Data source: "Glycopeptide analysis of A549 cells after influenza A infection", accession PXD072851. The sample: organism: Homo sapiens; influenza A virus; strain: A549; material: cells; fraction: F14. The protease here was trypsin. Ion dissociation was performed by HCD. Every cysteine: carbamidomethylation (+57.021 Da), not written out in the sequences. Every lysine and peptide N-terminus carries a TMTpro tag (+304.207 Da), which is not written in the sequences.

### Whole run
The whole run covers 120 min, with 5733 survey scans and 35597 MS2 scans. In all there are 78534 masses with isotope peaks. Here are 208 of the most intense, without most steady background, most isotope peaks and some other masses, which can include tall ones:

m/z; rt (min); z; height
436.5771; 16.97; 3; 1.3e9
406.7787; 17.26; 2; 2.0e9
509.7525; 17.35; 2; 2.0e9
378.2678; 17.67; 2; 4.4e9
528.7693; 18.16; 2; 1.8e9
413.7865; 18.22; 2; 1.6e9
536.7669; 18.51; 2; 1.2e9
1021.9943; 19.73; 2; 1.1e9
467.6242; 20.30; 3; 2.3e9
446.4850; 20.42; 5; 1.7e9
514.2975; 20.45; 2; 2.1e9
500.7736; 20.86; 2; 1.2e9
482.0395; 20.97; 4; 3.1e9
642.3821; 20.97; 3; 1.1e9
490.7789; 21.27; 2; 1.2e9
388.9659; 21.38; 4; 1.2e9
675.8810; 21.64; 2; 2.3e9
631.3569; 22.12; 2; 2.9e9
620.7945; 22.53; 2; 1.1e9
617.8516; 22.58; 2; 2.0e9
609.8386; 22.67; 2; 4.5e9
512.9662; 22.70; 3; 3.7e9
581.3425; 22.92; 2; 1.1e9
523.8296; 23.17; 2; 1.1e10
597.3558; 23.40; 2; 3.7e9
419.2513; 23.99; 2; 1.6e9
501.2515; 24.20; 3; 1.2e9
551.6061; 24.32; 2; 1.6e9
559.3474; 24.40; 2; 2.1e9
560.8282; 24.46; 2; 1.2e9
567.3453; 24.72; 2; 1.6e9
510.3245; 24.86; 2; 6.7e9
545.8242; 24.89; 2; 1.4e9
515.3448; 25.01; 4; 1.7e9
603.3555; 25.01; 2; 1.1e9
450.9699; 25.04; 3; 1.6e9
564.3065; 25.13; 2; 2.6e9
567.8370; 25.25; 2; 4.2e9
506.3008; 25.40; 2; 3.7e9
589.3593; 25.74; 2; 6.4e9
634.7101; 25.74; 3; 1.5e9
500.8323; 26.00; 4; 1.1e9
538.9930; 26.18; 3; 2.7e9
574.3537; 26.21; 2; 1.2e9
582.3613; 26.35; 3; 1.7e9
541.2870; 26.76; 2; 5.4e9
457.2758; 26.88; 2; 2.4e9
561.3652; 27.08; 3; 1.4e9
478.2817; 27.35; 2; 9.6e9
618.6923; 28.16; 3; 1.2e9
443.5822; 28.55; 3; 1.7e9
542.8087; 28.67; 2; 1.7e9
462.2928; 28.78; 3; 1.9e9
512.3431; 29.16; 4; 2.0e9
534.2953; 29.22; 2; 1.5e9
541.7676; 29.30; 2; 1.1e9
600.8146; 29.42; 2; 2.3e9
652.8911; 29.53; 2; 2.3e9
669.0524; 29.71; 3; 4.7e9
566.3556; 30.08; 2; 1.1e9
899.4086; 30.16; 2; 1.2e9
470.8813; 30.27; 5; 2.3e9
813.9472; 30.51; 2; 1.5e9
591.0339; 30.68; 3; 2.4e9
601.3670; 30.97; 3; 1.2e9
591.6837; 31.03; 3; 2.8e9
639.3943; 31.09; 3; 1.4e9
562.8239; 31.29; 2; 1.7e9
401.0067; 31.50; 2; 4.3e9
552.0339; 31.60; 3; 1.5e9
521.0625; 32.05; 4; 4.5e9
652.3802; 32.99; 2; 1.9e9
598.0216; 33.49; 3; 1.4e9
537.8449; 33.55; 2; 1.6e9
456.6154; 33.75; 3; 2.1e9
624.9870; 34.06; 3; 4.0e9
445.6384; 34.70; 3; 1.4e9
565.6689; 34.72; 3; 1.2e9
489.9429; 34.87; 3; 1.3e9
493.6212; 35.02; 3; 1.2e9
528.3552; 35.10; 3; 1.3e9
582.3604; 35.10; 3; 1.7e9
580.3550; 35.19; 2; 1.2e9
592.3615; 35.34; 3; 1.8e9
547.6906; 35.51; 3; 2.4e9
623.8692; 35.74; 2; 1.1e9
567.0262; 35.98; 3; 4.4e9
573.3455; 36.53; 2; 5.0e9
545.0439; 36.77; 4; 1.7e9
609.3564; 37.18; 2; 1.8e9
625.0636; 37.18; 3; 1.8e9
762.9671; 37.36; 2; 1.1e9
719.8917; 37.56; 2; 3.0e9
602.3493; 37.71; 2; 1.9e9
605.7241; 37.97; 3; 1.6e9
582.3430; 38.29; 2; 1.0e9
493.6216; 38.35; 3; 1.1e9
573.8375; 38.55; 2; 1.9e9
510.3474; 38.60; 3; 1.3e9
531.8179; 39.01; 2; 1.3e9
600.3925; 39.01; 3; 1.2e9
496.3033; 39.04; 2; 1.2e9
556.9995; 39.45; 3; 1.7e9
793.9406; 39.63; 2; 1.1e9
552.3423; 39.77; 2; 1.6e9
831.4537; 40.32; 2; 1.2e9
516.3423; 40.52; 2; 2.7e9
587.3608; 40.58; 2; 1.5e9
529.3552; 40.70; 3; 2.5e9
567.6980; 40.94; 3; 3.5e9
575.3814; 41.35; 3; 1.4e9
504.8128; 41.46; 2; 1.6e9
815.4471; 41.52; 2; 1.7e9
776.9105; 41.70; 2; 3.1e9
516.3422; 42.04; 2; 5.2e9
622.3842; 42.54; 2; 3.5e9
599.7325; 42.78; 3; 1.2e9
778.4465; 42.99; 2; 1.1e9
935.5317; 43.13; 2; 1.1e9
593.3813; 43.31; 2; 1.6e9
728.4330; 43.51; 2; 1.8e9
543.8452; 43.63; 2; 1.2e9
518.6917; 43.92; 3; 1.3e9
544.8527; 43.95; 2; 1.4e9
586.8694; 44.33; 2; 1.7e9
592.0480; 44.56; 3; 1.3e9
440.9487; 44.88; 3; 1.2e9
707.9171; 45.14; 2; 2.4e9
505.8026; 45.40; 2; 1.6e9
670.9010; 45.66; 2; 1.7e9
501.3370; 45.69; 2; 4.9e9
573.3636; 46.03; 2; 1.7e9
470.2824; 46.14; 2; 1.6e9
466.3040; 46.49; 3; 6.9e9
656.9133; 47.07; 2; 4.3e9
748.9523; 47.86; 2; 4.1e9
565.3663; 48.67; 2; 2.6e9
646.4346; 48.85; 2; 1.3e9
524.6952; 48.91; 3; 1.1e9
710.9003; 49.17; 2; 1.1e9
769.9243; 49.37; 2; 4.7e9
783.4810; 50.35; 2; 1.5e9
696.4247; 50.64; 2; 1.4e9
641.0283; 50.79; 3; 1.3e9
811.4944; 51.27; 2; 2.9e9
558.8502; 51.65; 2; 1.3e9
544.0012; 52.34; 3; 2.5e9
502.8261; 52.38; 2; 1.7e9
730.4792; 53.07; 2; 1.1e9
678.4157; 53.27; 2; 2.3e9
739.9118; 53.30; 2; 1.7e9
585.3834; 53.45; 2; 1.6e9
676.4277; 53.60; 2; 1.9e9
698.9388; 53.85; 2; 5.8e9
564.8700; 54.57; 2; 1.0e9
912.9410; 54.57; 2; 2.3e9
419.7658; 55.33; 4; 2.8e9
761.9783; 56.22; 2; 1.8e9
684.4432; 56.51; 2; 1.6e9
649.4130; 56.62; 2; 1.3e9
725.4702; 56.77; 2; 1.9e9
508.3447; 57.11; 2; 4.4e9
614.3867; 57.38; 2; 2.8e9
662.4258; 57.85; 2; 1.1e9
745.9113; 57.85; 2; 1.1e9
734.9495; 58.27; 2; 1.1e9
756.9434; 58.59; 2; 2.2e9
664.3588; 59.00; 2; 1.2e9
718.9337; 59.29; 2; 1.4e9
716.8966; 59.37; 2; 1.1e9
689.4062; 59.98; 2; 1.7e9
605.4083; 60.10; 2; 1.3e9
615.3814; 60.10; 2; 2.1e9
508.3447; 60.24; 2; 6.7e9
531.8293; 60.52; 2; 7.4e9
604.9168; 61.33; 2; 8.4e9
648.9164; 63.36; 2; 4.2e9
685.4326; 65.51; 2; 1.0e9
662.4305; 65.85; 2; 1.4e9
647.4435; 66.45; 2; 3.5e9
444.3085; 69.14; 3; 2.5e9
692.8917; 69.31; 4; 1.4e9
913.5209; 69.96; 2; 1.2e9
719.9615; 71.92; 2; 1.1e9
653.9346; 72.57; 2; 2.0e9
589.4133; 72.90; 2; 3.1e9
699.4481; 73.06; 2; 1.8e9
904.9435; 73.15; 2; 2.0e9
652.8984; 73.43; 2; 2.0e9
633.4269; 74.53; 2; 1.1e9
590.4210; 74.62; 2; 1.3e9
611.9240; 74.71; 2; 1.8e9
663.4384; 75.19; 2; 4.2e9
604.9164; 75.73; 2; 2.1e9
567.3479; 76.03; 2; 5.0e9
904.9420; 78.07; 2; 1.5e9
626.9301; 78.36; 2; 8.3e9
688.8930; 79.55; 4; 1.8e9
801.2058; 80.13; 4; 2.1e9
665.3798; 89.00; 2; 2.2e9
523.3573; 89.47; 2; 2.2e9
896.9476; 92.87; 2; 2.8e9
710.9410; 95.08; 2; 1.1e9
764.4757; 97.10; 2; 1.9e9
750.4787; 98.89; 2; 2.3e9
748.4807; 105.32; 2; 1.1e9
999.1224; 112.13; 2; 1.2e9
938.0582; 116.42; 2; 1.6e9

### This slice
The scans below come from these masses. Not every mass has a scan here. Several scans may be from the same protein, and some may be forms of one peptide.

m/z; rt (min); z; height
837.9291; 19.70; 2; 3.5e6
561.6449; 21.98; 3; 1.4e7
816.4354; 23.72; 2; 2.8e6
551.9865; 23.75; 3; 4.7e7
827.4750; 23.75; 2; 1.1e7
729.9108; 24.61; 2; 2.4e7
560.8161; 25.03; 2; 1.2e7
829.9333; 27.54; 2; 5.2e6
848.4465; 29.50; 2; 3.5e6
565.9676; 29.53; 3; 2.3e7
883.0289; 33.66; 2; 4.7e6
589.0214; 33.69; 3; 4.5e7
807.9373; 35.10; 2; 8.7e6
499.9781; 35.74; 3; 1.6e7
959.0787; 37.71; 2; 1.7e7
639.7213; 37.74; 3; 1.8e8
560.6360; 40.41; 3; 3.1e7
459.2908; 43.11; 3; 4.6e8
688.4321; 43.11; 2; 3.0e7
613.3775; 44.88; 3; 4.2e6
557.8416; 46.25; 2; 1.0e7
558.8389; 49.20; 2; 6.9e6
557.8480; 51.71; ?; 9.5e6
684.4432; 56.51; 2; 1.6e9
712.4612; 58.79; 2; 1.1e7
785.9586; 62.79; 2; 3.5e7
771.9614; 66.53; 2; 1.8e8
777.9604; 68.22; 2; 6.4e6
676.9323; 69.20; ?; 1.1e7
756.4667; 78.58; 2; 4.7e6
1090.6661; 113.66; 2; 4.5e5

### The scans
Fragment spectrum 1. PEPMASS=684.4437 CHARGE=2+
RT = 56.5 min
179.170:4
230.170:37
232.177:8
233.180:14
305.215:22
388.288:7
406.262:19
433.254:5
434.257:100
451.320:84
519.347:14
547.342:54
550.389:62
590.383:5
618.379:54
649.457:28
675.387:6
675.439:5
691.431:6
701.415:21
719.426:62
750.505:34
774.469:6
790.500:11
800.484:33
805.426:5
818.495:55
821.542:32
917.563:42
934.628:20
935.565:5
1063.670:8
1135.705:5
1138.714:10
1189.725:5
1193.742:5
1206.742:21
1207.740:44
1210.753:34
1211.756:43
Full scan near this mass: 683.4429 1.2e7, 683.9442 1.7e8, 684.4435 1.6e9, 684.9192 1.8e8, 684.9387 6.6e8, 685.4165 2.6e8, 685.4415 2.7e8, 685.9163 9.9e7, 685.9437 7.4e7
Likeliest peptide: EIATVVK (confidence 0.99)
Fragment assignments: cleaved tag 305.22, a(1) 406.26, b(1) 434.26, y(1) 451.32, a(2) 519.35, b(2) 547.34, y(2) 550.39, a(3) 590.38, b(3) 618.38, y(3) 649.46, p-H2O^2 675.44, a(4) 691.43, b(4)-H2O 701.42, b(4) 719.43, y(4) 750.51, a(5) 790.50, b(5)-H2O 800.48, b(5) 818.50, y(5) 821.54, b(6) 917.56, y(6) 934.63

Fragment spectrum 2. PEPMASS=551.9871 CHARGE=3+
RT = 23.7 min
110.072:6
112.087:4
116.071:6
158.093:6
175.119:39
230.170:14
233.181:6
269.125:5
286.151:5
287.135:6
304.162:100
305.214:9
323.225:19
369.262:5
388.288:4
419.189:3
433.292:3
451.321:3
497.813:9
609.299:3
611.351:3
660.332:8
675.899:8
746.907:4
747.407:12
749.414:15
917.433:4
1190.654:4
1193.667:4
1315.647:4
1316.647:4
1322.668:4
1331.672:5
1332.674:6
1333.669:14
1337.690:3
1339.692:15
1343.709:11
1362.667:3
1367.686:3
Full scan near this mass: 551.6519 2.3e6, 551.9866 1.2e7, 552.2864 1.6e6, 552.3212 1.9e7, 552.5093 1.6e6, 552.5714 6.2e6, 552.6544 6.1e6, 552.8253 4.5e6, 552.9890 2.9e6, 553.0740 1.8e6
Likeliest peptide: KQELQDER (confidence 0.99)
Fragment assignments: immonium R-NH3 112.09, y(1)-NH3 158.09, y(1) 175.12, y(2)-H2O 286.15, y(2)-NH3 287.14, y(2) 304.16, cleaved tag 305.21, b(1)^2 369.26, y(3) 419.19, b(2)^2 433.29, b(3)^2 497.81, y(5) 660.33, b(6)^2 675.90, y(7) 917.43

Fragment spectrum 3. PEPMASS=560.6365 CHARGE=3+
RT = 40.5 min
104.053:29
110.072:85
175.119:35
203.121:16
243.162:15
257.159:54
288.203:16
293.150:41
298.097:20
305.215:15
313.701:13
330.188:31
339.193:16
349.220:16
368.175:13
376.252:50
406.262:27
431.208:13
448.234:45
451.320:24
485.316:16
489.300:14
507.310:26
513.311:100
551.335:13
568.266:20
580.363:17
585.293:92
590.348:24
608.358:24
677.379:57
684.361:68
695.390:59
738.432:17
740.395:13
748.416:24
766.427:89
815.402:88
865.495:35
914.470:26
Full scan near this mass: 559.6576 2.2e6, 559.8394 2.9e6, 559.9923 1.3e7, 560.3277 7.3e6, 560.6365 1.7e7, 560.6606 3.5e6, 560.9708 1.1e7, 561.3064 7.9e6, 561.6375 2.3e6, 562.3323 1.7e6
Likeliest peptide: TTTSAVMVHCLR (confidence 0.99)
Fragment assignments: immonium M 104.05, immonium H 110.07, y(1) 175.12, y(2) 288.20, y(4)^2 293.15, int(HC) 298.10, cleaved tag 305.22, int(MVH) 368.18, b(1) 406.26, y(3)-NH3 431.21, y(3) 448.23, b(2)-H2O 489.30, b(2) 507.31, y(4)-NH3 568.27, a(3) 580.36, y(4) 585.29, b(3)-H2O 590.35, b(3) 608.36, b(4)-H2O 677.38, y(5) 684.36, b(4) 695.39, a(5) 738.43, b(5)-H2O 748.42, b(5) 766.43, y(6) 815.40, b(6) 865.50, y(7) 914.47

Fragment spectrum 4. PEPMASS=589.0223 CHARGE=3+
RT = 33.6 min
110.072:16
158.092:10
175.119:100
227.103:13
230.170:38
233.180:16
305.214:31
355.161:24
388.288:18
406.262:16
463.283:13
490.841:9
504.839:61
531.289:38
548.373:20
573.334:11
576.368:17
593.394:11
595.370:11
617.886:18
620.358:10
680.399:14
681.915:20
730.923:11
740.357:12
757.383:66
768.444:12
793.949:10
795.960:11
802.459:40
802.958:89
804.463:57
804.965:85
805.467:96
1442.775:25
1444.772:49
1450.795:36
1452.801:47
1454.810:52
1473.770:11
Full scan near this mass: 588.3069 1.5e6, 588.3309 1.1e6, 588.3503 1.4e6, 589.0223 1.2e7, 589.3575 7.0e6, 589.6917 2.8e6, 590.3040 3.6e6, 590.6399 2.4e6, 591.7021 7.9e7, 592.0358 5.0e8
Likeliest peptide: TGLKPEQVER (confidence 0.99)
Fragment assignments: y(1)-NH3 158.09, y(1) 175.12, cleaved tag 305.21, int(PEQ) 355.16, b(1) 406.26, b(2) 463.28, b(4)^2 504.84, y(4) 531.29, a(3) 548.37, b(3) 576.37, b(6)^2 617.89, y(9)^2 680.40, b(7)^2 681.92, y(6)-NH3 740.36, y(6) 757.38

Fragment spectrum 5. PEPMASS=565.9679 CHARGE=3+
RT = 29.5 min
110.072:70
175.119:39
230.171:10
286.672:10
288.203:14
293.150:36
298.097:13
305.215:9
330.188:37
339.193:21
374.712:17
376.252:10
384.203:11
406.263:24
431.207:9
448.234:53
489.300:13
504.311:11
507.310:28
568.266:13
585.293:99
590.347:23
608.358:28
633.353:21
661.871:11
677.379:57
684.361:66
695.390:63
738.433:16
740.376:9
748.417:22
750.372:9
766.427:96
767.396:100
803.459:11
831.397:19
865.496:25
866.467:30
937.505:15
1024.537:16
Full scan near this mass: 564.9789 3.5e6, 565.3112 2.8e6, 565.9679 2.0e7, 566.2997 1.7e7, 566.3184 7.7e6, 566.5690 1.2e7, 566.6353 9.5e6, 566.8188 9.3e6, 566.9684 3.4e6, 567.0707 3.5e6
Compared with scan 3, this peptide measures about 15.99 Da heavier. The peaks in common include that scan's b(5), b(6), y(1), y(2), y(3), y(4), y(4)^2 and y(5). Shifted by that mass: scan 3's y(6) to 831.40.
Likeliest peptide: TTTSAVM[Oxidation]VHCLR (confidence 0.99)
Fragment assignments: immonium H 110.07, y(1) 175.12, y(2) 288.20, y(4)^2 293.15, int(HC) 298.10, cleaved tag 305.22, b(1) 406.26, y(3)-NH3 431.21, y(3) 448.23, b(2)-H2O 489.30, b(2) 507.31, y(4)-NH3 568.27, y(4) 585.29, b(3)-H2O 590.35, b(3) 608.36, b(4)-H2O 677.38, y(5) 684.36, b(4) 695.39, a(5) 738.43, b(5)-H2O 748.42, b(5) 766.43, y(6)-CH4SO 767.40, y(6) 831.40, b(6) 865.50, y(7)-CH4SO 866.47, y(8)-CH4SO 937.51, y(9)-CH4SO 1024.54

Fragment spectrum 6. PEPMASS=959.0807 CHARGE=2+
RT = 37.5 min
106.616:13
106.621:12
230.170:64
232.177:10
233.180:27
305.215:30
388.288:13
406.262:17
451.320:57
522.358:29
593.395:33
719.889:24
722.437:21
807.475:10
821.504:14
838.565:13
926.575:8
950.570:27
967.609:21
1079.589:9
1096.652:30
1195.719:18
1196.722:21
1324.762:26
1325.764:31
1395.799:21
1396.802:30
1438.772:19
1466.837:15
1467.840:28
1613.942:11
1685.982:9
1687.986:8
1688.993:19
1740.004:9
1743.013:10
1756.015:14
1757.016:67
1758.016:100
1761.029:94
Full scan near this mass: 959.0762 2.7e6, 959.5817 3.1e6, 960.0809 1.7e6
Likeliest peptide: TKEEVEAAK (confidence 0.99)
Fragment assignments: cleaved tag 305.22, b(1) 406.26, y(1) 451.32, y(2) 522.36, y(3) 593.40, y(4) 722.44, y(5) 821.50, b(2) 838.57, p-NH3^2 950.57, b(3) 967.61, y(7) 1079.59, b(4) 1096.65, b(5) 1195.72, b(5)+i 1196.72, b(6) 1324.76, b(6)+i 1325.76, b(7) 1395.80, b(7)+i 1396.80, b(8) 1466.84

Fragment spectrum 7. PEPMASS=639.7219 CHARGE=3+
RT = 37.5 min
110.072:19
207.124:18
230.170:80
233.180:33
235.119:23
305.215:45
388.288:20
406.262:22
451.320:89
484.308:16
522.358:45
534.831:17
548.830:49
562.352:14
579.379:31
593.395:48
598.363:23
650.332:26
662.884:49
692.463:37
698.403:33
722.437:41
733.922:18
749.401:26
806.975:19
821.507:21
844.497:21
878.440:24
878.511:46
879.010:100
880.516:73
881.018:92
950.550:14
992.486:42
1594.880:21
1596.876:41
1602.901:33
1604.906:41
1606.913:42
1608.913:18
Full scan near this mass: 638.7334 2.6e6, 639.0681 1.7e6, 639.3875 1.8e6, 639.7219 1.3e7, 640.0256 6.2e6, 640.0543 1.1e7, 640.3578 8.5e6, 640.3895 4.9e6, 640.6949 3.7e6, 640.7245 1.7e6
Same neutral mass as scan 6, at another charge and at about the same time. The peaks in common include scan 6's b(1), y(1), y(2), y(3), y(4) and y(5).
Likeliest peptide: TKEEVEAAK (confidence 0.99)
Fragment assignments: cleaved tag 305.22, b(1) 406.26, y(1) 451.32, b(3)^2 484.31, y(2) 522.36, b(4)^2 548.83, y(3) 593.40, b(5)^2 598.36, b(6)^2 662.88, b(7)^2 698.40, y(4) 722.44, b(8)^2 733.92, y(5) 821.51, y(6) 950.55
Probable second peptide in the scan: DETVENPHLQK [z=3] - y(2) 579.38, b(3) 650.33, y(3) 692.46, b(4) 749.40, b(5) 878.44, b(6) 992.49

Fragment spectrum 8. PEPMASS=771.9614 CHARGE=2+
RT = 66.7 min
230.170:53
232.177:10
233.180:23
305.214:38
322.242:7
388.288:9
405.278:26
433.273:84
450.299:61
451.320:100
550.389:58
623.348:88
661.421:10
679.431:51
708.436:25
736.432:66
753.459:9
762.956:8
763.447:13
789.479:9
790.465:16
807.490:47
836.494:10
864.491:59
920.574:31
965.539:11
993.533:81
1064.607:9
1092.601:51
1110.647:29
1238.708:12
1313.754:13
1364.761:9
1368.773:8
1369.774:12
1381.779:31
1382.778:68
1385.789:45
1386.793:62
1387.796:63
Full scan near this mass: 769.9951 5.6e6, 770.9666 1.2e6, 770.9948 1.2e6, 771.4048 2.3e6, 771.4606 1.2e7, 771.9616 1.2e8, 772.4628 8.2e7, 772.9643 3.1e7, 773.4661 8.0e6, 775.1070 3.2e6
Likeliest peptide: QW[Trp->Kynurenin]LQEVK (confidence 0.90)
Fragment assignments: cleaved tag 305.21, a(1) 405.28, b(1) 433.27, y(1) 451.32, y(2) 550.39, b(2) 623.35, y(3)-H2O 661.42, y(3) 679.43, a(3) 708.44, b(3) 736.43, p-H2O^2 762.96, p-NH3^2 763.45, y(4)-H2O 789.48, y(4)-NH3 790.47, y(4) 807.49, a(4) 836.49, b(4) 864.49, y(5) 920.57, a(5) 965.54, b(5) 993.53, a(6) 1064.61, b(6) 1092.60, y(6) 1110.65

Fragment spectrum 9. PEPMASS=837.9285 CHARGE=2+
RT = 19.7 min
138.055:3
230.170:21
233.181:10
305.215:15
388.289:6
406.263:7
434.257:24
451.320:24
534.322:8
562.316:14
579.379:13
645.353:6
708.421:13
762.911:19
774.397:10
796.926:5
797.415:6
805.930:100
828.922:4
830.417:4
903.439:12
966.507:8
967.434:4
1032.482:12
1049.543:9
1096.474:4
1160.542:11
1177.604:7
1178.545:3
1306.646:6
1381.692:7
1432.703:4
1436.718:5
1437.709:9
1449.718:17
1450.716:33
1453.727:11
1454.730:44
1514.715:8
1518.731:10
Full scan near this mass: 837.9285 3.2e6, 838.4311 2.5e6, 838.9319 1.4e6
Likeliest peptide: EQM[Oxidation]EEEQK (confidence 0.99)
Fragment assignments: cleaved tag 305.22, a(1) 406.26, b(1) 434.26, y(1) 451.32, a(2) 534.32, b(2) 562.32, y(2) 579.38, b(3)-CH4SO 645.35, y(3) 708.42, b(4)-CH4SO 774.40, p-CH4SO^2 805.93, p-H2O^2 828.92, b(5)-CH4SO 903.44, y(5) 966.51, b(5) 967.43, b(6)-CH4SO 1032.48, y(6)-CH4SO 1049.54, b(6) 1096.47, b(7)-CH4SO 1160.54, y(7)-CH4SO 1177.60

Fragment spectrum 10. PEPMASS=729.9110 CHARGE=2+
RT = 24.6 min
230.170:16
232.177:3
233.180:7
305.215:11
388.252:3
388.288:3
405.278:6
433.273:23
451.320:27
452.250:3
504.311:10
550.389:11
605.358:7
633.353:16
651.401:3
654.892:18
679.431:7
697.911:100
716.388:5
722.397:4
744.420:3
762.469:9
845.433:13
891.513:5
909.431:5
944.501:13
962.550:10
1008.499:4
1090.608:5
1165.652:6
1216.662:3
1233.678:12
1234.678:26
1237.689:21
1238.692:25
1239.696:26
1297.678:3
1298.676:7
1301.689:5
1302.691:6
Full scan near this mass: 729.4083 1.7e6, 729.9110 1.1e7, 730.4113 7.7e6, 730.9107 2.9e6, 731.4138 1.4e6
Likeliest peptide: QAEM[Oxidation]EVK (confidence 0.99)
Fragment assignments: cleaved tag 305.22, a(1) 405.28, b(1) 433.27, y(1) 451.32, b(2) 504.31, y(2) 550.39, a(3) 605.36, b(3) 633.35, y(3) 679.43, p-CH4SO^2 697.91, b(4)-CH4SO 716.39, y(4)-CH4SO 762.47, b(5)-CH4SO 845.43, y(5)-CH4SO 891.51, b(5) 909.43, b(6)-CH4SO 944.50, y(6)-CH4SO 962.55, b(6) 1008.50

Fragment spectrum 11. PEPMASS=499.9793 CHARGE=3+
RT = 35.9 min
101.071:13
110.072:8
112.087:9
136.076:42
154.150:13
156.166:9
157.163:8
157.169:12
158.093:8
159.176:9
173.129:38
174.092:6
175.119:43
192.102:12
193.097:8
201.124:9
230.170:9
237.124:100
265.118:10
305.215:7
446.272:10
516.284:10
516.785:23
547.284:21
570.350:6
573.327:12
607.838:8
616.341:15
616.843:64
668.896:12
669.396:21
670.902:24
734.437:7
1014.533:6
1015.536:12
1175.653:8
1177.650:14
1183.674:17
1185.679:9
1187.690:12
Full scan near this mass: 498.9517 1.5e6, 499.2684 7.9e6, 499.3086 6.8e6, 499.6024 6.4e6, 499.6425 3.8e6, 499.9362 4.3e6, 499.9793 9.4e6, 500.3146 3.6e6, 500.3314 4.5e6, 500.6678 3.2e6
Likeliest peptide: KSVESALR (confidence 0.90)
Fragment assignments: immonium R-NH3 112.09, y(1)-NH3 158.09, y(1) 175.12, cleaved tag 305.22, y(4) 446.27, b(5)^2 570.35

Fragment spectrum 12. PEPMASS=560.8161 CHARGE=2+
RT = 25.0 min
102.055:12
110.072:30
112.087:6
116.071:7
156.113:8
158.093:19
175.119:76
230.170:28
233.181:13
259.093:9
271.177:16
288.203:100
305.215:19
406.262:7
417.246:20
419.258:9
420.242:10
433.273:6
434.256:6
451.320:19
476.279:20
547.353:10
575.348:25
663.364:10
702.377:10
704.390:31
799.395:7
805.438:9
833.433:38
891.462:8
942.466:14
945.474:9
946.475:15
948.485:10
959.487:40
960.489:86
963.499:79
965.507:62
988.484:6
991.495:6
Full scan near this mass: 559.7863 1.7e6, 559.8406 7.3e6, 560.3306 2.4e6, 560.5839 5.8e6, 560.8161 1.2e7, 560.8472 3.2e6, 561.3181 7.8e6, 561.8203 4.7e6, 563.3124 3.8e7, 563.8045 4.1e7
Likeliest peptide: NGVEEIR (confidence 0.99)
Fragment assignments: immonium E 102.06, immonium R-NH3 112.09, y(1)-NH3 158.09, y(1) 175.12, int(EE) 259.09, y(2)-NH3 271.18, y(2) 288.20, cleaved tag 305.22, y(3) 417.25, b(1) 419.26, b(2) 476.28, a(3) 547.35, b(3) 575.35, y(6) 702.38, b(4) 704.39, a(5) 805.44, b(5) 833.43

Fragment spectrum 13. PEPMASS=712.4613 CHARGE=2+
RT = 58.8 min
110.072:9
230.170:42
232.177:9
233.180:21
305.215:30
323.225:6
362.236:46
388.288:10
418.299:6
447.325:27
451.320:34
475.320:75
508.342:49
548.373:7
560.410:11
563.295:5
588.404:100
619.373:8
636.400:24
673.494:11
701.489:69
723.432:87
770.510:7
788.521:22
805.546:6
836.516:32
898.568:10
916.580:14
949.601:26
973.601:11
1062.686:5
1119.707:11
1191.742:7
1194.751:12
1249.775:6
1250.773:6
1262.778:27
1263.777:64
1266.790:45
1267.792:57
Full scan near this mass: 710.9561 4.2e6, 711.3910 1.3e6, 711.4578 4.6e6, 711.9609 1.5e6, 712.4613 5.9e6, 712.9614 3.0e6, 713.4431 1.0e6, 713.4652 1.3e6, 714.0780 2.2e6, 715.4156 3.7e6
Likeliest peptide: GILISQGK (confidence 0.99)
Fragment assignments: cleaved tag 305.22, b(1) 362.24, a(2) 447.33, y(1) 451.32, b(2) 475.32, y(2) 508.34, a(3) 560.41, b(3) 588.40, y(3)-NH3 619.37, y(3) 636.40, a(4) 673.49, b(4) 701.49, y(4) 723.43, b(5)-H2O 770.51, b(5) 788.52, y(5) 836.52, b(6)-H2O 898.57, b(6) 916.58, y(6) 949.60, b(7) 973.60, y(7) 1062.69

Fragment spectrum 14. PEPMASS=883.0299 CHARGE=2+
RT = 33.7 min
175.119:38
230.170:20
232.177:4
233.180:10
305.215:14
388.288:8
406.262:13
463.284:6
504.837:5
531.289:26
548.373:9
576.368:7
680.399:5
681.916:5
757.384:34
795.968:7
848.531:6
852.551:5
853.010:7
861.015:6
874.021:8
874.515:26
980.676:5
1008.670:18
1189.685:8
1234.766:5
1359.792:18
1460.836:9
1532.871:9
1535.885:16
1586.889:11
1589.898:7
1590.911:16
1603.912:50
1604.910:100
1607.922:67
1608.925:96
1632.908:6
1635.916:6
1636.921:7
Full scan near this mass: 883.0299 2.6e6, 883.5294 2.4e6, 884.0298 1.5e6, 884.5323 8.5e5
Same neutral mass as scan 4, in a different charge state and at about the same time. The peaks in common include that scan's b(1), b(2), b(3), b(7)^2, y(1), y(4), y(6) and y(9)^2.
Likeliest peptide: TGLKPEQVER (confidence 0.99)
Fragment assignments: y(1) 175.12, cleaved tag 305.22, b(1) 406.26, b(2) 463.28, y(4) 531.29, a(3) 548.37, b(3) 576.37, y(9)^2 680.40, b(7)^2 681.92, y(6) 757.38, b(9)^2 795.97, p-H2O^2 874.02, p-NH3^2 874.52, a(4) 980.68, b(4) 1008.67, y(7) 1189.69, b(6) 1234.77, y(9) 1359.79

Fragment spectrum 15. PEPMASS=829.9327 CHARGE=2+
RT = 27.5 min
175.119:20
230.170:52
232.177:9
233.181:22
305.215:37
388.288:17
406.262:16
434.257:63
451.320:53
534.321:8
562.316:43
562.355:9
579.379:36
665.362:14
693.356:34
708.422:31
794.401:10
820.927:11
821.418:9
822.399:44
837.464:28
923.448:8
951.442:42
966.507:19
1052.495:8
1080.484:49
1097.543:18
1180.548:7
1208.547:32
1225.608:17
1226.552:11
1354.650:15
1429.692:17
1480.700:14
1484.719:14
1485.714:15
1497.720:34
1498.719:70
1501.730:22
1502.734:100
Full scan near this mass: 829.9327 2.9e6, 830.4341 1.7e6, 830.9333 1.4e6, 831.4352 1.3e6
Against scan 9, this peptide measures about 15.99 Da lighter. Shared peaks include scan 9's b(1), b(2), y(1), y(2), y(3) and y(5). Moved by the same mass: that scan's b(5) to 951.44, b(6) to 1080.48.
Likeliest peptide: EQMEEEQK (confidence 0.99)
Fragment assignments: cleaved tag 305.22, a(1) 406.26, b(1) 434.26, y(1) 451.32, a(2) 534.32, b(2) 562.32, y(2)-NH3 562.36, y(2) 579.38, a(3) 665.36, b(3) 693.36, y(3) 708.42, a(4) 794.40, p-H2O^2 820.93, p-NH3^2 821.42, b(4) 822.40, y(4) 837.46, a(5) 923.45, b(5) 951.44, y(5) 966.51, a(6) 1052.50, b(6) 1080.48, y(6) 1097.54, a(7) 1180.55, b(7) 1208.55, y(7) 1225.61

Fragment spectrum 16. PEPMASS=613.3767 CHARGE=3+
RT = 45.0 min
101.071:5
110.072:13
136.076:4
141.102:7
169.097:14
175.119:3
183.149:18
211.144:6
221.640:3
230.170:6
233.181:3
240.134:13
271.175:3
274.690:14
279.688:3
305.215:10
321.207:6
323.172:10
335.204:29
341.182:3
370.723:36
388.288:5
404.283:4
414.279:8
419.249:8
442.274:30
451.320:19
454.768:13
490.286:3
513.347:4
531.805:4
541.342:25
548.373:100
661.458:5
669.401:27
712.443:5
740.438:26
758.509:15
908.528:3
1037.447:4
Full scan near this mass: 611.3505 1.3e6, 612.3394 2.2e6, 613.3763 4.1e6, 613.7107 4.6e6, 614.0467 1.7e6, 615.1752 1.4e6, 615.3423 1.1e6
Likeliest peptide: HVQAPAATPLPK (confidence 0.99)
Fragment assignments: immonium Q 101.07, immonium H 110.07, int(AP-CO) 141.10, int(AP) 169.10, int(PL-CO) 183.15, int(PL) 211.14, b(1)^2 221.64, int(APA) 240.13, b(2)^2 271.18, y(2)^2 274.69, cleaved tag 305.22, b(3)^2 335.20, int(PAAT) 341.18, b(4)^2 370.72, a(1) 414.28, b(5)^2 419.25, b(1) 442.27, y(1) 451.32, b(6)^2 454.77, b(7)^2 490.29, a(2) 513.35, b(8)-H2O^2 531.81, b(2) 541.34, y(2) 548.37, y(3) 661.46, b(3) 669.40, a(4) 712.44, b(4) 740.44, y(4) 758.51, b(6) 908.53

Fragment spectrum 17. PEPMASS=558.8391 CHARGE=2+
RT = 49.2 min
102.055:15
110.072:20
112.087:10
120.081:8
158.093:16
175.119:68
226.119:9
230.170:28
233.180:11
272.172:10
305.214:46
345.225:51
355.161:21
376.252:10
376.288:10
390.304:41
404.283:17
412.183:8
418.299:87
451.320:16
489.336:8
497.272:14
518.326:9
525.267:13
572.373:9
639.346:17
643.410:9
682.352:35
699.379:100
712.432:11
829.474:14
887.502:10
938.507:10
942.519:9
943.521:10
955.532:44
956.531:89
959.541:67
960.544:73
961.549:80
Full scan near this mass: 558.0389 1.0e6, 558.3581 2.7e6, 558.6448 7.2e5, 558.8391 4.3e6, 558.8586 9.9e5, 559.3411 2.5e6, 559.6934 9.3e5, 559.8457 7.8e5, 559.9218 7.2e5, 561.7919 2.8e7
Likeliest peptide: IPGAEGLR (confidence 0.99)
Fragment assignments: immonium E 102.06, immonium R-NH3 112.09, y(1)-NH3 158.09, y(1) 175.12, int(PGA) 226.12, cleaved tag 305.21, y(3) 345.23, int(PGAE) 355.16, a(1) 390.30, int(PGAEG) 412.18, b(1) 418.30, int(PGAEGL) 525.27, b(3) 572.37, b(4) 643.41, y(7)-NH3 682.35, y(7) 699.38, b(6) 829.47

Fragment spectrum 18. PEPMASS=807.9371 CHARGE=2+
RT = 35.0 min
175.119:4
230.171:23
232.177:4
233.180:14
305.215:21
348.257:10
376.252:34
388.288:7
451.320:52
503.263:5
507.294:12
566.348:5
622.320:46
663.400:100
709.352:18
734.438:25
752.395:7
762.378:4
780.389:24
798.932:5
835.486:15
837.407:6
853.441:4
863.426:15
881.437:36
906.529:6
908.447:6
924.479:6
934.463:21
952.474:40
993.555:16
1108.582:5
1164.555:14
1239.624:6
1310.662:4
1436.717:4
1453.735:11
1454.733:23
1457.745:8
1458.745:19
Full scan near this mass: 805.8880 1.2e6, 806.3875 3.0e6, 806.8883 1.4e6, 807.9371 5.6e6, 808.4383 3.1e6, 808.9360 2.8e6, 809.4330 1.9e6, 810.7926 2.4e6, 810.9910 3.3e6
Likeliest peptide: AMDSATAPDK (confidence 0.99)
Fragment assignments: cleaved tag 305.22, a(1) 348.26, b(1) 376.25, y(1) 451.32, b(2) 507.29, y(2) 566.35, b(3) 622.32, y(3) 663.40, b(4) 709.35, y(4) 734.44, a(5) 752.40, b(5)-H2O 762.38, b(5) 780.39, p-H2O^2 798.93, y(5) 835.49, a(6) 853.44, b(6)-H2O 863.43, b(6) 881.44, y(6) 906.53, a(7) 924.48, b(7)-H2O 934.46, b(7) 952.47, y(7) 993.56, y(8) 1108.58, b(9) 1164.56, y(9) 1239.62

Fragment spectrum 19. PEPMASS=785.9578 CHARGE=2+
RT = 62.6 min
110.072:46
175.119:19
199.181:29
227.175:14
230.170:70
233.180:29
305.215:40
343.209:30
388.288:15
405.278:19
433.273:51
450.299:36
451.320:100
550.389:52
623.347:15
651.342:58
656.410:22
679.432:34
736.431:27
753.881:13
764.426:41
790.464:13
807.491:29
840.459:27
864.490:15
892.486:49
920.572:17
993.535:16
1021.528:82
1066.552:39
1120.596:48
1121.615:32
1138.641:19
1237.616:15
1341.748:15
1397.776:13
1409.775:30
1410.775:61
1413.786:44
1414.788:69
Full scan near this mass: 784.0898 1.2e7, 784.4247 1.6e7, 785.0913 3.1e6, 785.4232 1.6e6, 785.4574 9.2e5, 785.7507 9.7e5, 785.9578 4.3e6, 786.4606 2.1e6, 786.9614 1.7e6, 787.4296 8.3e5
Relative to scan 8, this peptide measures about 27.99 Da heavier. Recurring here: that scan's b(1), y(1), y(2), y(3), y(4) and y(5). Moved by the same mass: that scan's b(2) to 651.34, b(3) to 764.43, b(4) to 892.49, b(5) to 1021.53, b(6) to 1120.60.
Likeliest peptide: QW[Dioxidation]LQEVK (confidence 0.90)
Fragment assignments: cleaved tag 305.22, a(1) 405.28, b(1) 433.27, y(1) 451.32, y(2) 550.39, a(2) 623.35, b(2) 651.34, y(3) 679.43, a(3) 736.43, b(3) 764.43, y(4)-NH3 790.46, y(4) 807.49, a(4) 864.49, b(4) 892.49, y(5) 920.57, a(5) 993.54, b(5) 1021.53, b(6) 1120.60, y(6)-NH3 1121.62, y(6) 1138.64

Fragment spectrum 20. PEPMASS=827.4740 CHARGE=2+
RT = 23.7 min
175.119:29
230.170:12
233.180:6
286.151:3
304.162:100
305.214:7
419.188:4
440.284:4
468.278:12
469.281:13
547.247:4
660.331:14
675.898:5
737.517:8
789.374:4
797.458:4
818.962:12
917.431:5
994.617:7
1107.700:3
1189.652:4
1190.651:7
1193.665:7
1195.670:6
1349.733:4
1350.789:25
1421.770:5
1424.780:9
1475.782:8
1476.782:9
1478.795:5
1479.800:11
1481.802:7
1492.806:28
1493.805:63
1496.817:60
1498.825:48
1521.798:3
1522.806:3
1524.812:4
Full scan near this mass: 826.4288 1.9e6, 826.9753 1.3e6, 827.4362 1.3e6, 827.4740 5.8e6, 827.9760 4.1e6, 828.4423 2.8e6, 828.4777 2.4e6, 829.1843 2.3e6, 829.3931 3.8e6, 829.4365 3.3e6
Same neutral mass as scan 2, at another charge and at about the same time. Recurring here: scan 2's b(6)^2, y(1), y(2), y(3), y(5) and y(7).
Likeliest peptide: KQELQDER (confidence 0.99)
Fragment assignments: y(1) 175.12, y(2)-H2O 286.15, y(2) 304.16, cleaved tag 305.21, y(3) 419.19, y(4) 547.25, y(5) 660.33, b(6)^2 675.90, b(1) 737.52, y(6) 789.37, p-NH3^2 818.96, y(7) 917.43, b(3) 994.62, b(4) 1107.70, b(6) 1350.79

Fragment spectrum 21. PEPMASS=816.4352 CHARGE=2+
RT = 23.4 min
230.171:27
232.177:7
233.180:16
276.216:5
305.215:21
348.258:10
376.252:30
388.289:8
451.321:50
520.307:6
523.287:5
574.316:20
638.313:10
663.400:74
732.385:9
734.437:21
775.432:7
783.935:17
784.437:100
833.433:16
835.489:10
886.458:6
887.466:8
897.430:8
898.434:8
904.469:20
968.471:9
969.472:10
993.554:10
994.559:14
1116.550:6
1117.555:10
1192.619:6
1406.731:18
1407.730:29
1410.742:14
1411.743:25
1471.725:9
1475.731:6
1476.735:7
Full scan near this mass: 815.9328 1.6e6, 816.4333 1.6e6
Likeliest peptide: AM[Oxidation]DSATAPDK with an M+1 precursor (confidence 0.99)
Fragment assignments: cleaved tag 305.22, a(1) 348.26, b(1) 376.25, y(1) 451.32, b(2) 523.29, b(3)-CH4SO 574.32, b(3) 638.31, y(3) 663.40, b(5)-CH4SO 732.39, y(4) 734.44, p-CH4SO^2 783.94, p-CH4SO^2+i 784.44, b(6)-CH4SO 833.43, y(5) 835.49, b(6) 897.43, b(6)+i 898.43, b(7)-CH4SO 904.47, b(7) 968.47, b(7)+i 969.47, y(7) 993.55, y(7)+i 994.56, b(9)-CH4SO 1116.55, b(9)-CH4SO+i 1117.56

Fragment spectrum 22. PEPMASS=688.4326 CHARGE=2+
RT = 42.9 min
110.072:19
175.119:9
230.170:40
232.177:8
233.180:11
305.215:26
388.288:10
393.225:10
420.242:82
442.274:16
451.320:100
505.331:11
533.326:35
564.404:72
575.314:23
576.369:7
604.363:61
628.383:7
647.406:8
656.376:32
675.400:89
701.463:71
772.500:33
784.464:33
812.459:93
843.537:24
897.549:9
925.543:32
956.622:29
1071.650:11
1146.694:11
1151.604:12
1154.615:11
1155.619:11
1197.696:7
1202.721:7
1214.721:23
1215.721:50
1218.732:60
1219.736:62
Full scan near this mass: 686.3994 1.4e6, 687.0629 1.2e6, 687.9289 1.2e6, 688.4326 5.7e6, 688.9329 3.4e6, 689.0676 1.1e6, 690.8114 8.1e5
Likeliest peptide: DIAAHIK (confidence 0.99)
Fragment assignments: immonium H 110.07, cleaved tag 305.22, int(IAAH) 393.23, b(1) 420.24, y(1) 451.32, a(2) 505.33, b(2) 533.33, y(2) 564.40, a(3) 576.37, b(3) 604.36, a(4) 647.41, b(4) 675.40, y(3) 701.46, y(4) 772.50, a(5) 784.46, b(5) 812.46, y(5) 843.54, a(6) 897.55, b(6) 925.54, y(6) 956.62

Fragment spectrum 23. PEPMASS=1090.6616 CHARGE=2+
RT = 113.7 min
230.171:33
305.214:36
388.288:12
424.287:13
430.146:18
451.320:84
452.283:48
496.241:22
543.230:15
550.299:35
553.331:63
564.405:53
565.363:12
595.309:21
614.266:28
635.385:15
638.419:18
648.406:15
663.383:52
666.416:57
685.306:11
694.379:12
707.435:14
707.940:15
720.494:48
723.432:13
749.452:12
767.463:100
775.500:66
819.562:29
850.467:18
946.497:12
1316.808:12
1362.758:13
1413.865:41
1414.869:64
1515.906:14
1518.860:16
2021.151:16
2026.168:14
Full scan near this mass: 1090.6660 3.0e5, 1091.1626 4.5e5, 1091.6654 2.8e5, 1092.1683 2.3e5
Likeliest peptide: FTITPPTAQ[Deamidated]VVGVLK (confidence 0.90)
Fragment assignments: cleaved tag 305.21, a(1) 424.29, y(1) 451.32, b(1) 452.28, int(PPTAQ[Deamidated]) 496.24, b(2) 553.33, y(2) 564.41, int(PPTAQ[Deamidated]V) 595.31, a(3) 638.42, b(3)-H2O 648.41, b(3) 666.42, y(11)^2 707.44, y(11)^2+i 707.94, y(4) 720.49, b(4)-H2O 749.45, b(4) 767.46, y(5) 819.56, y(10) 1316.81, y(11) 1413.87, y(11)+i 1414.87

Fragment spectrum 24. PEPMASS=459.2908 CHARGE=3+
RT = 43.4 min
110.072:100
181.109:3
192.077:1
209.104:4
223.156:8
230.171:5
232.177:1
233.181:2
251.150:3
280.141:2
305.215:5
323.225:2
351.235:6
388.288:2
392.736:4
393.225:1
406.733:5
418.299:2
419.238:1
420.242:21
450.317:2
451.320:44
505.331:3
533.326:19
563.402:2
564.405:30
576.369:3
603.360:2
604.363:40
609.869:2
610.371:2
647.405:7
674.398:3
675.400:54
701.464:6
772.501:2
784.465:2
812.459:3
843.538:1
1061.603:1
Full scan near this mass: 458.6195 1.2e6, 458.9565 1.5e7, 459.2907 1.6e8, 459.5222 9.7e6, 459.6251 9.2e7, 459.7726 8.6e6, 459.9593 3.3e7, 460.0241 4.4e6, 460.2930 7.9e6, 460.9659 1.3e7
Same neutral mass as scan 22, in a different charge state and at about the same time. Recurring here: scan 22's b(3), b(4), b(5), y(1), y(2), y(3), y(4) and y(5).
Likeliest peptide: DIAAHIK (confidence 0.99)
Fragment assignments: immonium H 110.07, int(AH-CO) 181.11, int(AH) 209.10, int(HI-CO) 223.16, int(HI) 251.15, int(AAH) 280.14, cleaved tag 305.22, y(3)^2 351.24, int(IAAH) 393.23, b(5)^2 406.73, b(1) 420.24, y(1) 451.32, a(2) 505.33, b(2) 533.33, y(2) 564.41, a(3) 576.37, b(3) 604.36, a(4) 647.41, b(4) 675.40, y(3) 701.46, y(4) 772.50, a(5) 784.47, b(5) 812.46, y(5) 843.54

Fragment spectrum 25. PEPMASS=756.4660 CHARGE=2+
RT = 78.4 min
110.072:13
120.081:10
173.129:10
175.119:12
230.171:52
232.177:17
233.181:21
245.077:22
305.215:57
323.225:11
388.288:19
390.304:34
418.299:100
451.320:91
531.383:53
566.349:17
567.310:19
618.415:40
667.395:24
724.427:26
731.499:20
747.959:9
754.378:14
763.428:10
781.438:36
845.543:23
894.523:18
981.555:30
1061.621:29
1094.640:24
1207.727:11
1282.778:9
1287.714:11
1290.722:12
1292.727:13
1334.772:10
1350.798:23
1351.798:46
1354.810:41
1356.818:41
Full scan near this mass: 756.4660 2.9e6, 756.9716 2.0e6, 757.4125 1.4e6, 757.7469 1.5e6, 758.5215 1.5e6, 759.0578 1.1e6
Likeliest peptide: LLSLNTDK (confidence 0.99)
Fragment assignments: cleaved tag 305.22, a(1) 390.30, b(1) 418.30, y(1) 451.32, b(2) 531.38, y(2) 566.35, b(3) 618.42, y(3) 667.40, b(4) 731.50, p-NH3^2 747.96, y(4)-H2O 763.43, y(4) 781.44, b(5) 845.54, y(5) 894.52, y(6) 981.56, b(7) 1061.62, y(7) 1094.64

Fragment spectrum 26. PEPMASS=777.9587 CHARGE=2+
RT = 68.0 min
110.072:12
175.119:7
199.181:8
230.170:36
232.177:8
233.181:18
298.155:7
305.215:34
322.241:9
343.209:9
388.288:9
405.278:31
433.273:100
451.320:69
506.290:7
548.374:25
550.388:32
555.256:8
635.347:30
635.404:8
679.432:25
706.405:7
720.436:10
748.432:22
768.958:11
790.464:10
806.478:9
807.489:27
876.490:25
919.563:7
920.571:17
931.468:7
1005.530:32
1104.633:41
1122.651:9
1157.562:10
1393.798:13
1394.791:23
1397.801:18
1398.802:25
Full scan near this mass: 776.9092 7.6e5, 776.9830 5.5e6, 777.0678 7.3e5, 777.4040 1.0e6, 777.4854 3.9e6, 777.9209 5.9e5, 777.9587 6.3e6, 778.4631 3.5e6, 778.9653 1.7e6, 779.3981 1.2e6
Compared with scan 8, the neutral mass is about 11.99 Da heavier. Recurring here: that scan's b(1), y(1), y(2), y(3), y(4) and y(5). Moved by the same mass: that scan's b(2) to 635.35, b(3) to 748.43, b(4) to 876.49, b(5) to 1005.53, y(6) to 1122.65.
Likeliest peptide: QW[Oxidation]LQEVK (confidence 0.90)
Fragment assignments: cleaved tag 305.22, a(1) 405.28, b(1) 433.27, y(1) 451.32, y(2) 550.39, b(2) 635.35, y(3) 679.43, a(3) 720.44, b(3) 748.43, p-H2O^2 768.96, y(4)-NH3 790.46, y(4) 807.49, b(4) 876.49, y(5) 920.57, b(5) 1005.53, y(6)-H2O 1104.63, y(6) 1122.65

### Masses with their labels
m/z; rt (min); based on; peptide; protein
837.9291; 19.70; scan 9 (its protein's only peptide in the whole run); EQM[Oxidation]EEEQK; GNPTAB (rests on one peptide)
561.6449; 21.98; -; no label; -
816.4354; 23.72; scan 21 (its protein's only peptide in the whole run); AM[Oxidation]DSATAPDK with an M+1 precursor; ACP6 (rests on one peptide)
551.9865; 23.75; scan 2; KQELQDER; ROCK2
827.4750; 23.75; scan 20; KQELQDER; ROCK2
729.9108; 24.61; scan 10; QAEM[Oxidation]EVK; UBXN4
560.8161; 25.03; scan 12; NGVEEIR; ROCK2
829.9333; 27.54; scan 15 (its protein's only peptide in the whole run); EQMEEEQK; GNPTAB (rests on one peptide)
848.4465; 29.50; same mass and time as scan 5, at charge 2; TTTSAVM[Oxidation]VHCLR; CES1
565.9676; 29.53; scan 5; TTTSAVM[Oxidation]VHCLR; CES1
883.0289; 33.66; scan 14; TGLKPEQVER; GOT2
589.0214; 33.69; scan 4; TGLKPEQVER; GOT2
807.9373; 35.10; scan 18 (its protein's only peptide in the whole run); AMDSATAPDK; ACP6 (rests on one peptide)
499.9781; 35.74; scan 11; KSVESALR; ROCK2
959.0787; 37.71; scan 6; TKEEVEAAK; UBXN4
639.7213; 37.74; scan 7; TKEEVEAAK; UBXN4
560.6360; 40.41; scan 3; TTTSAVMVHCLR; CES1
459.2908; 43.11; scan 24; DIAAHIK; DYNLL1
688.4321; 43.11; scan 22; DIAAHIK; DYNLL1
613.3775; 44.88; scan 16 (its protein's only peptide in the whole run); HVQAPAATPLPK; PLEKHG2 (rests on one peptide)
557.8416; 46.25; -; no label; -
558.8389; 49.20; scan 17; IPGAEGLR; HERC2
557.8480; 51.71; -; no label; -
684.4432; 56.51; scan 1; EIATVVK; GOT2
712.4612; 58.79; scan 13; GILISQGK; HERC2
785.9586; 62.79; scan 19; QW[Dioxidation]LQEVK; GOT2
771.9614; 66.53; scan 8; QW[Trp->Kynurenin]LQEVK; GOT2
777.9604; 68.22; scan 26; QW[Oxidation]LQEVK; GOT2
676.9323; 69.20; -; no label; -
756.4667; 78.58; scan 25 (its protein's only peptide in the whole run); LLSLNTDK; CCDC186 (rests on one peptide)
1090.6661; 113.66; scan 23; FTITPPTAQ[Deamidated]VVGVLK; CAPZA1

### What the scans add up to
- Scans 1, 4, 8, 14, 19 and 26: 3 peptides of Aspartate aminotransferase, mitochondrial (GOT2, P00505). These scans cover residues 228-234, 339-345 and 384-393 of its 430 residues.
- Scans 2, 11, 12 and 20: 3 peptides of Rho-associated protein kinase 2 (ROCK2, O75116). These scans cover residues 343-349, 492-499 and 901-908 of its 1388 residues.
- Scans 6, 7 and 10: 2 peptides of UBX domain-containing protein 4 (UBXN4, Q92575). These scans cover residues 286-294 and 302-308 of its 508 residues.
- Scans 13 and 17: 2 peptides of E3 ubiquitin-protein ligase HERC2 (HERC2, O95714). These scans cover residues 3632-3639 and 4389-4396 of its 4834 residues.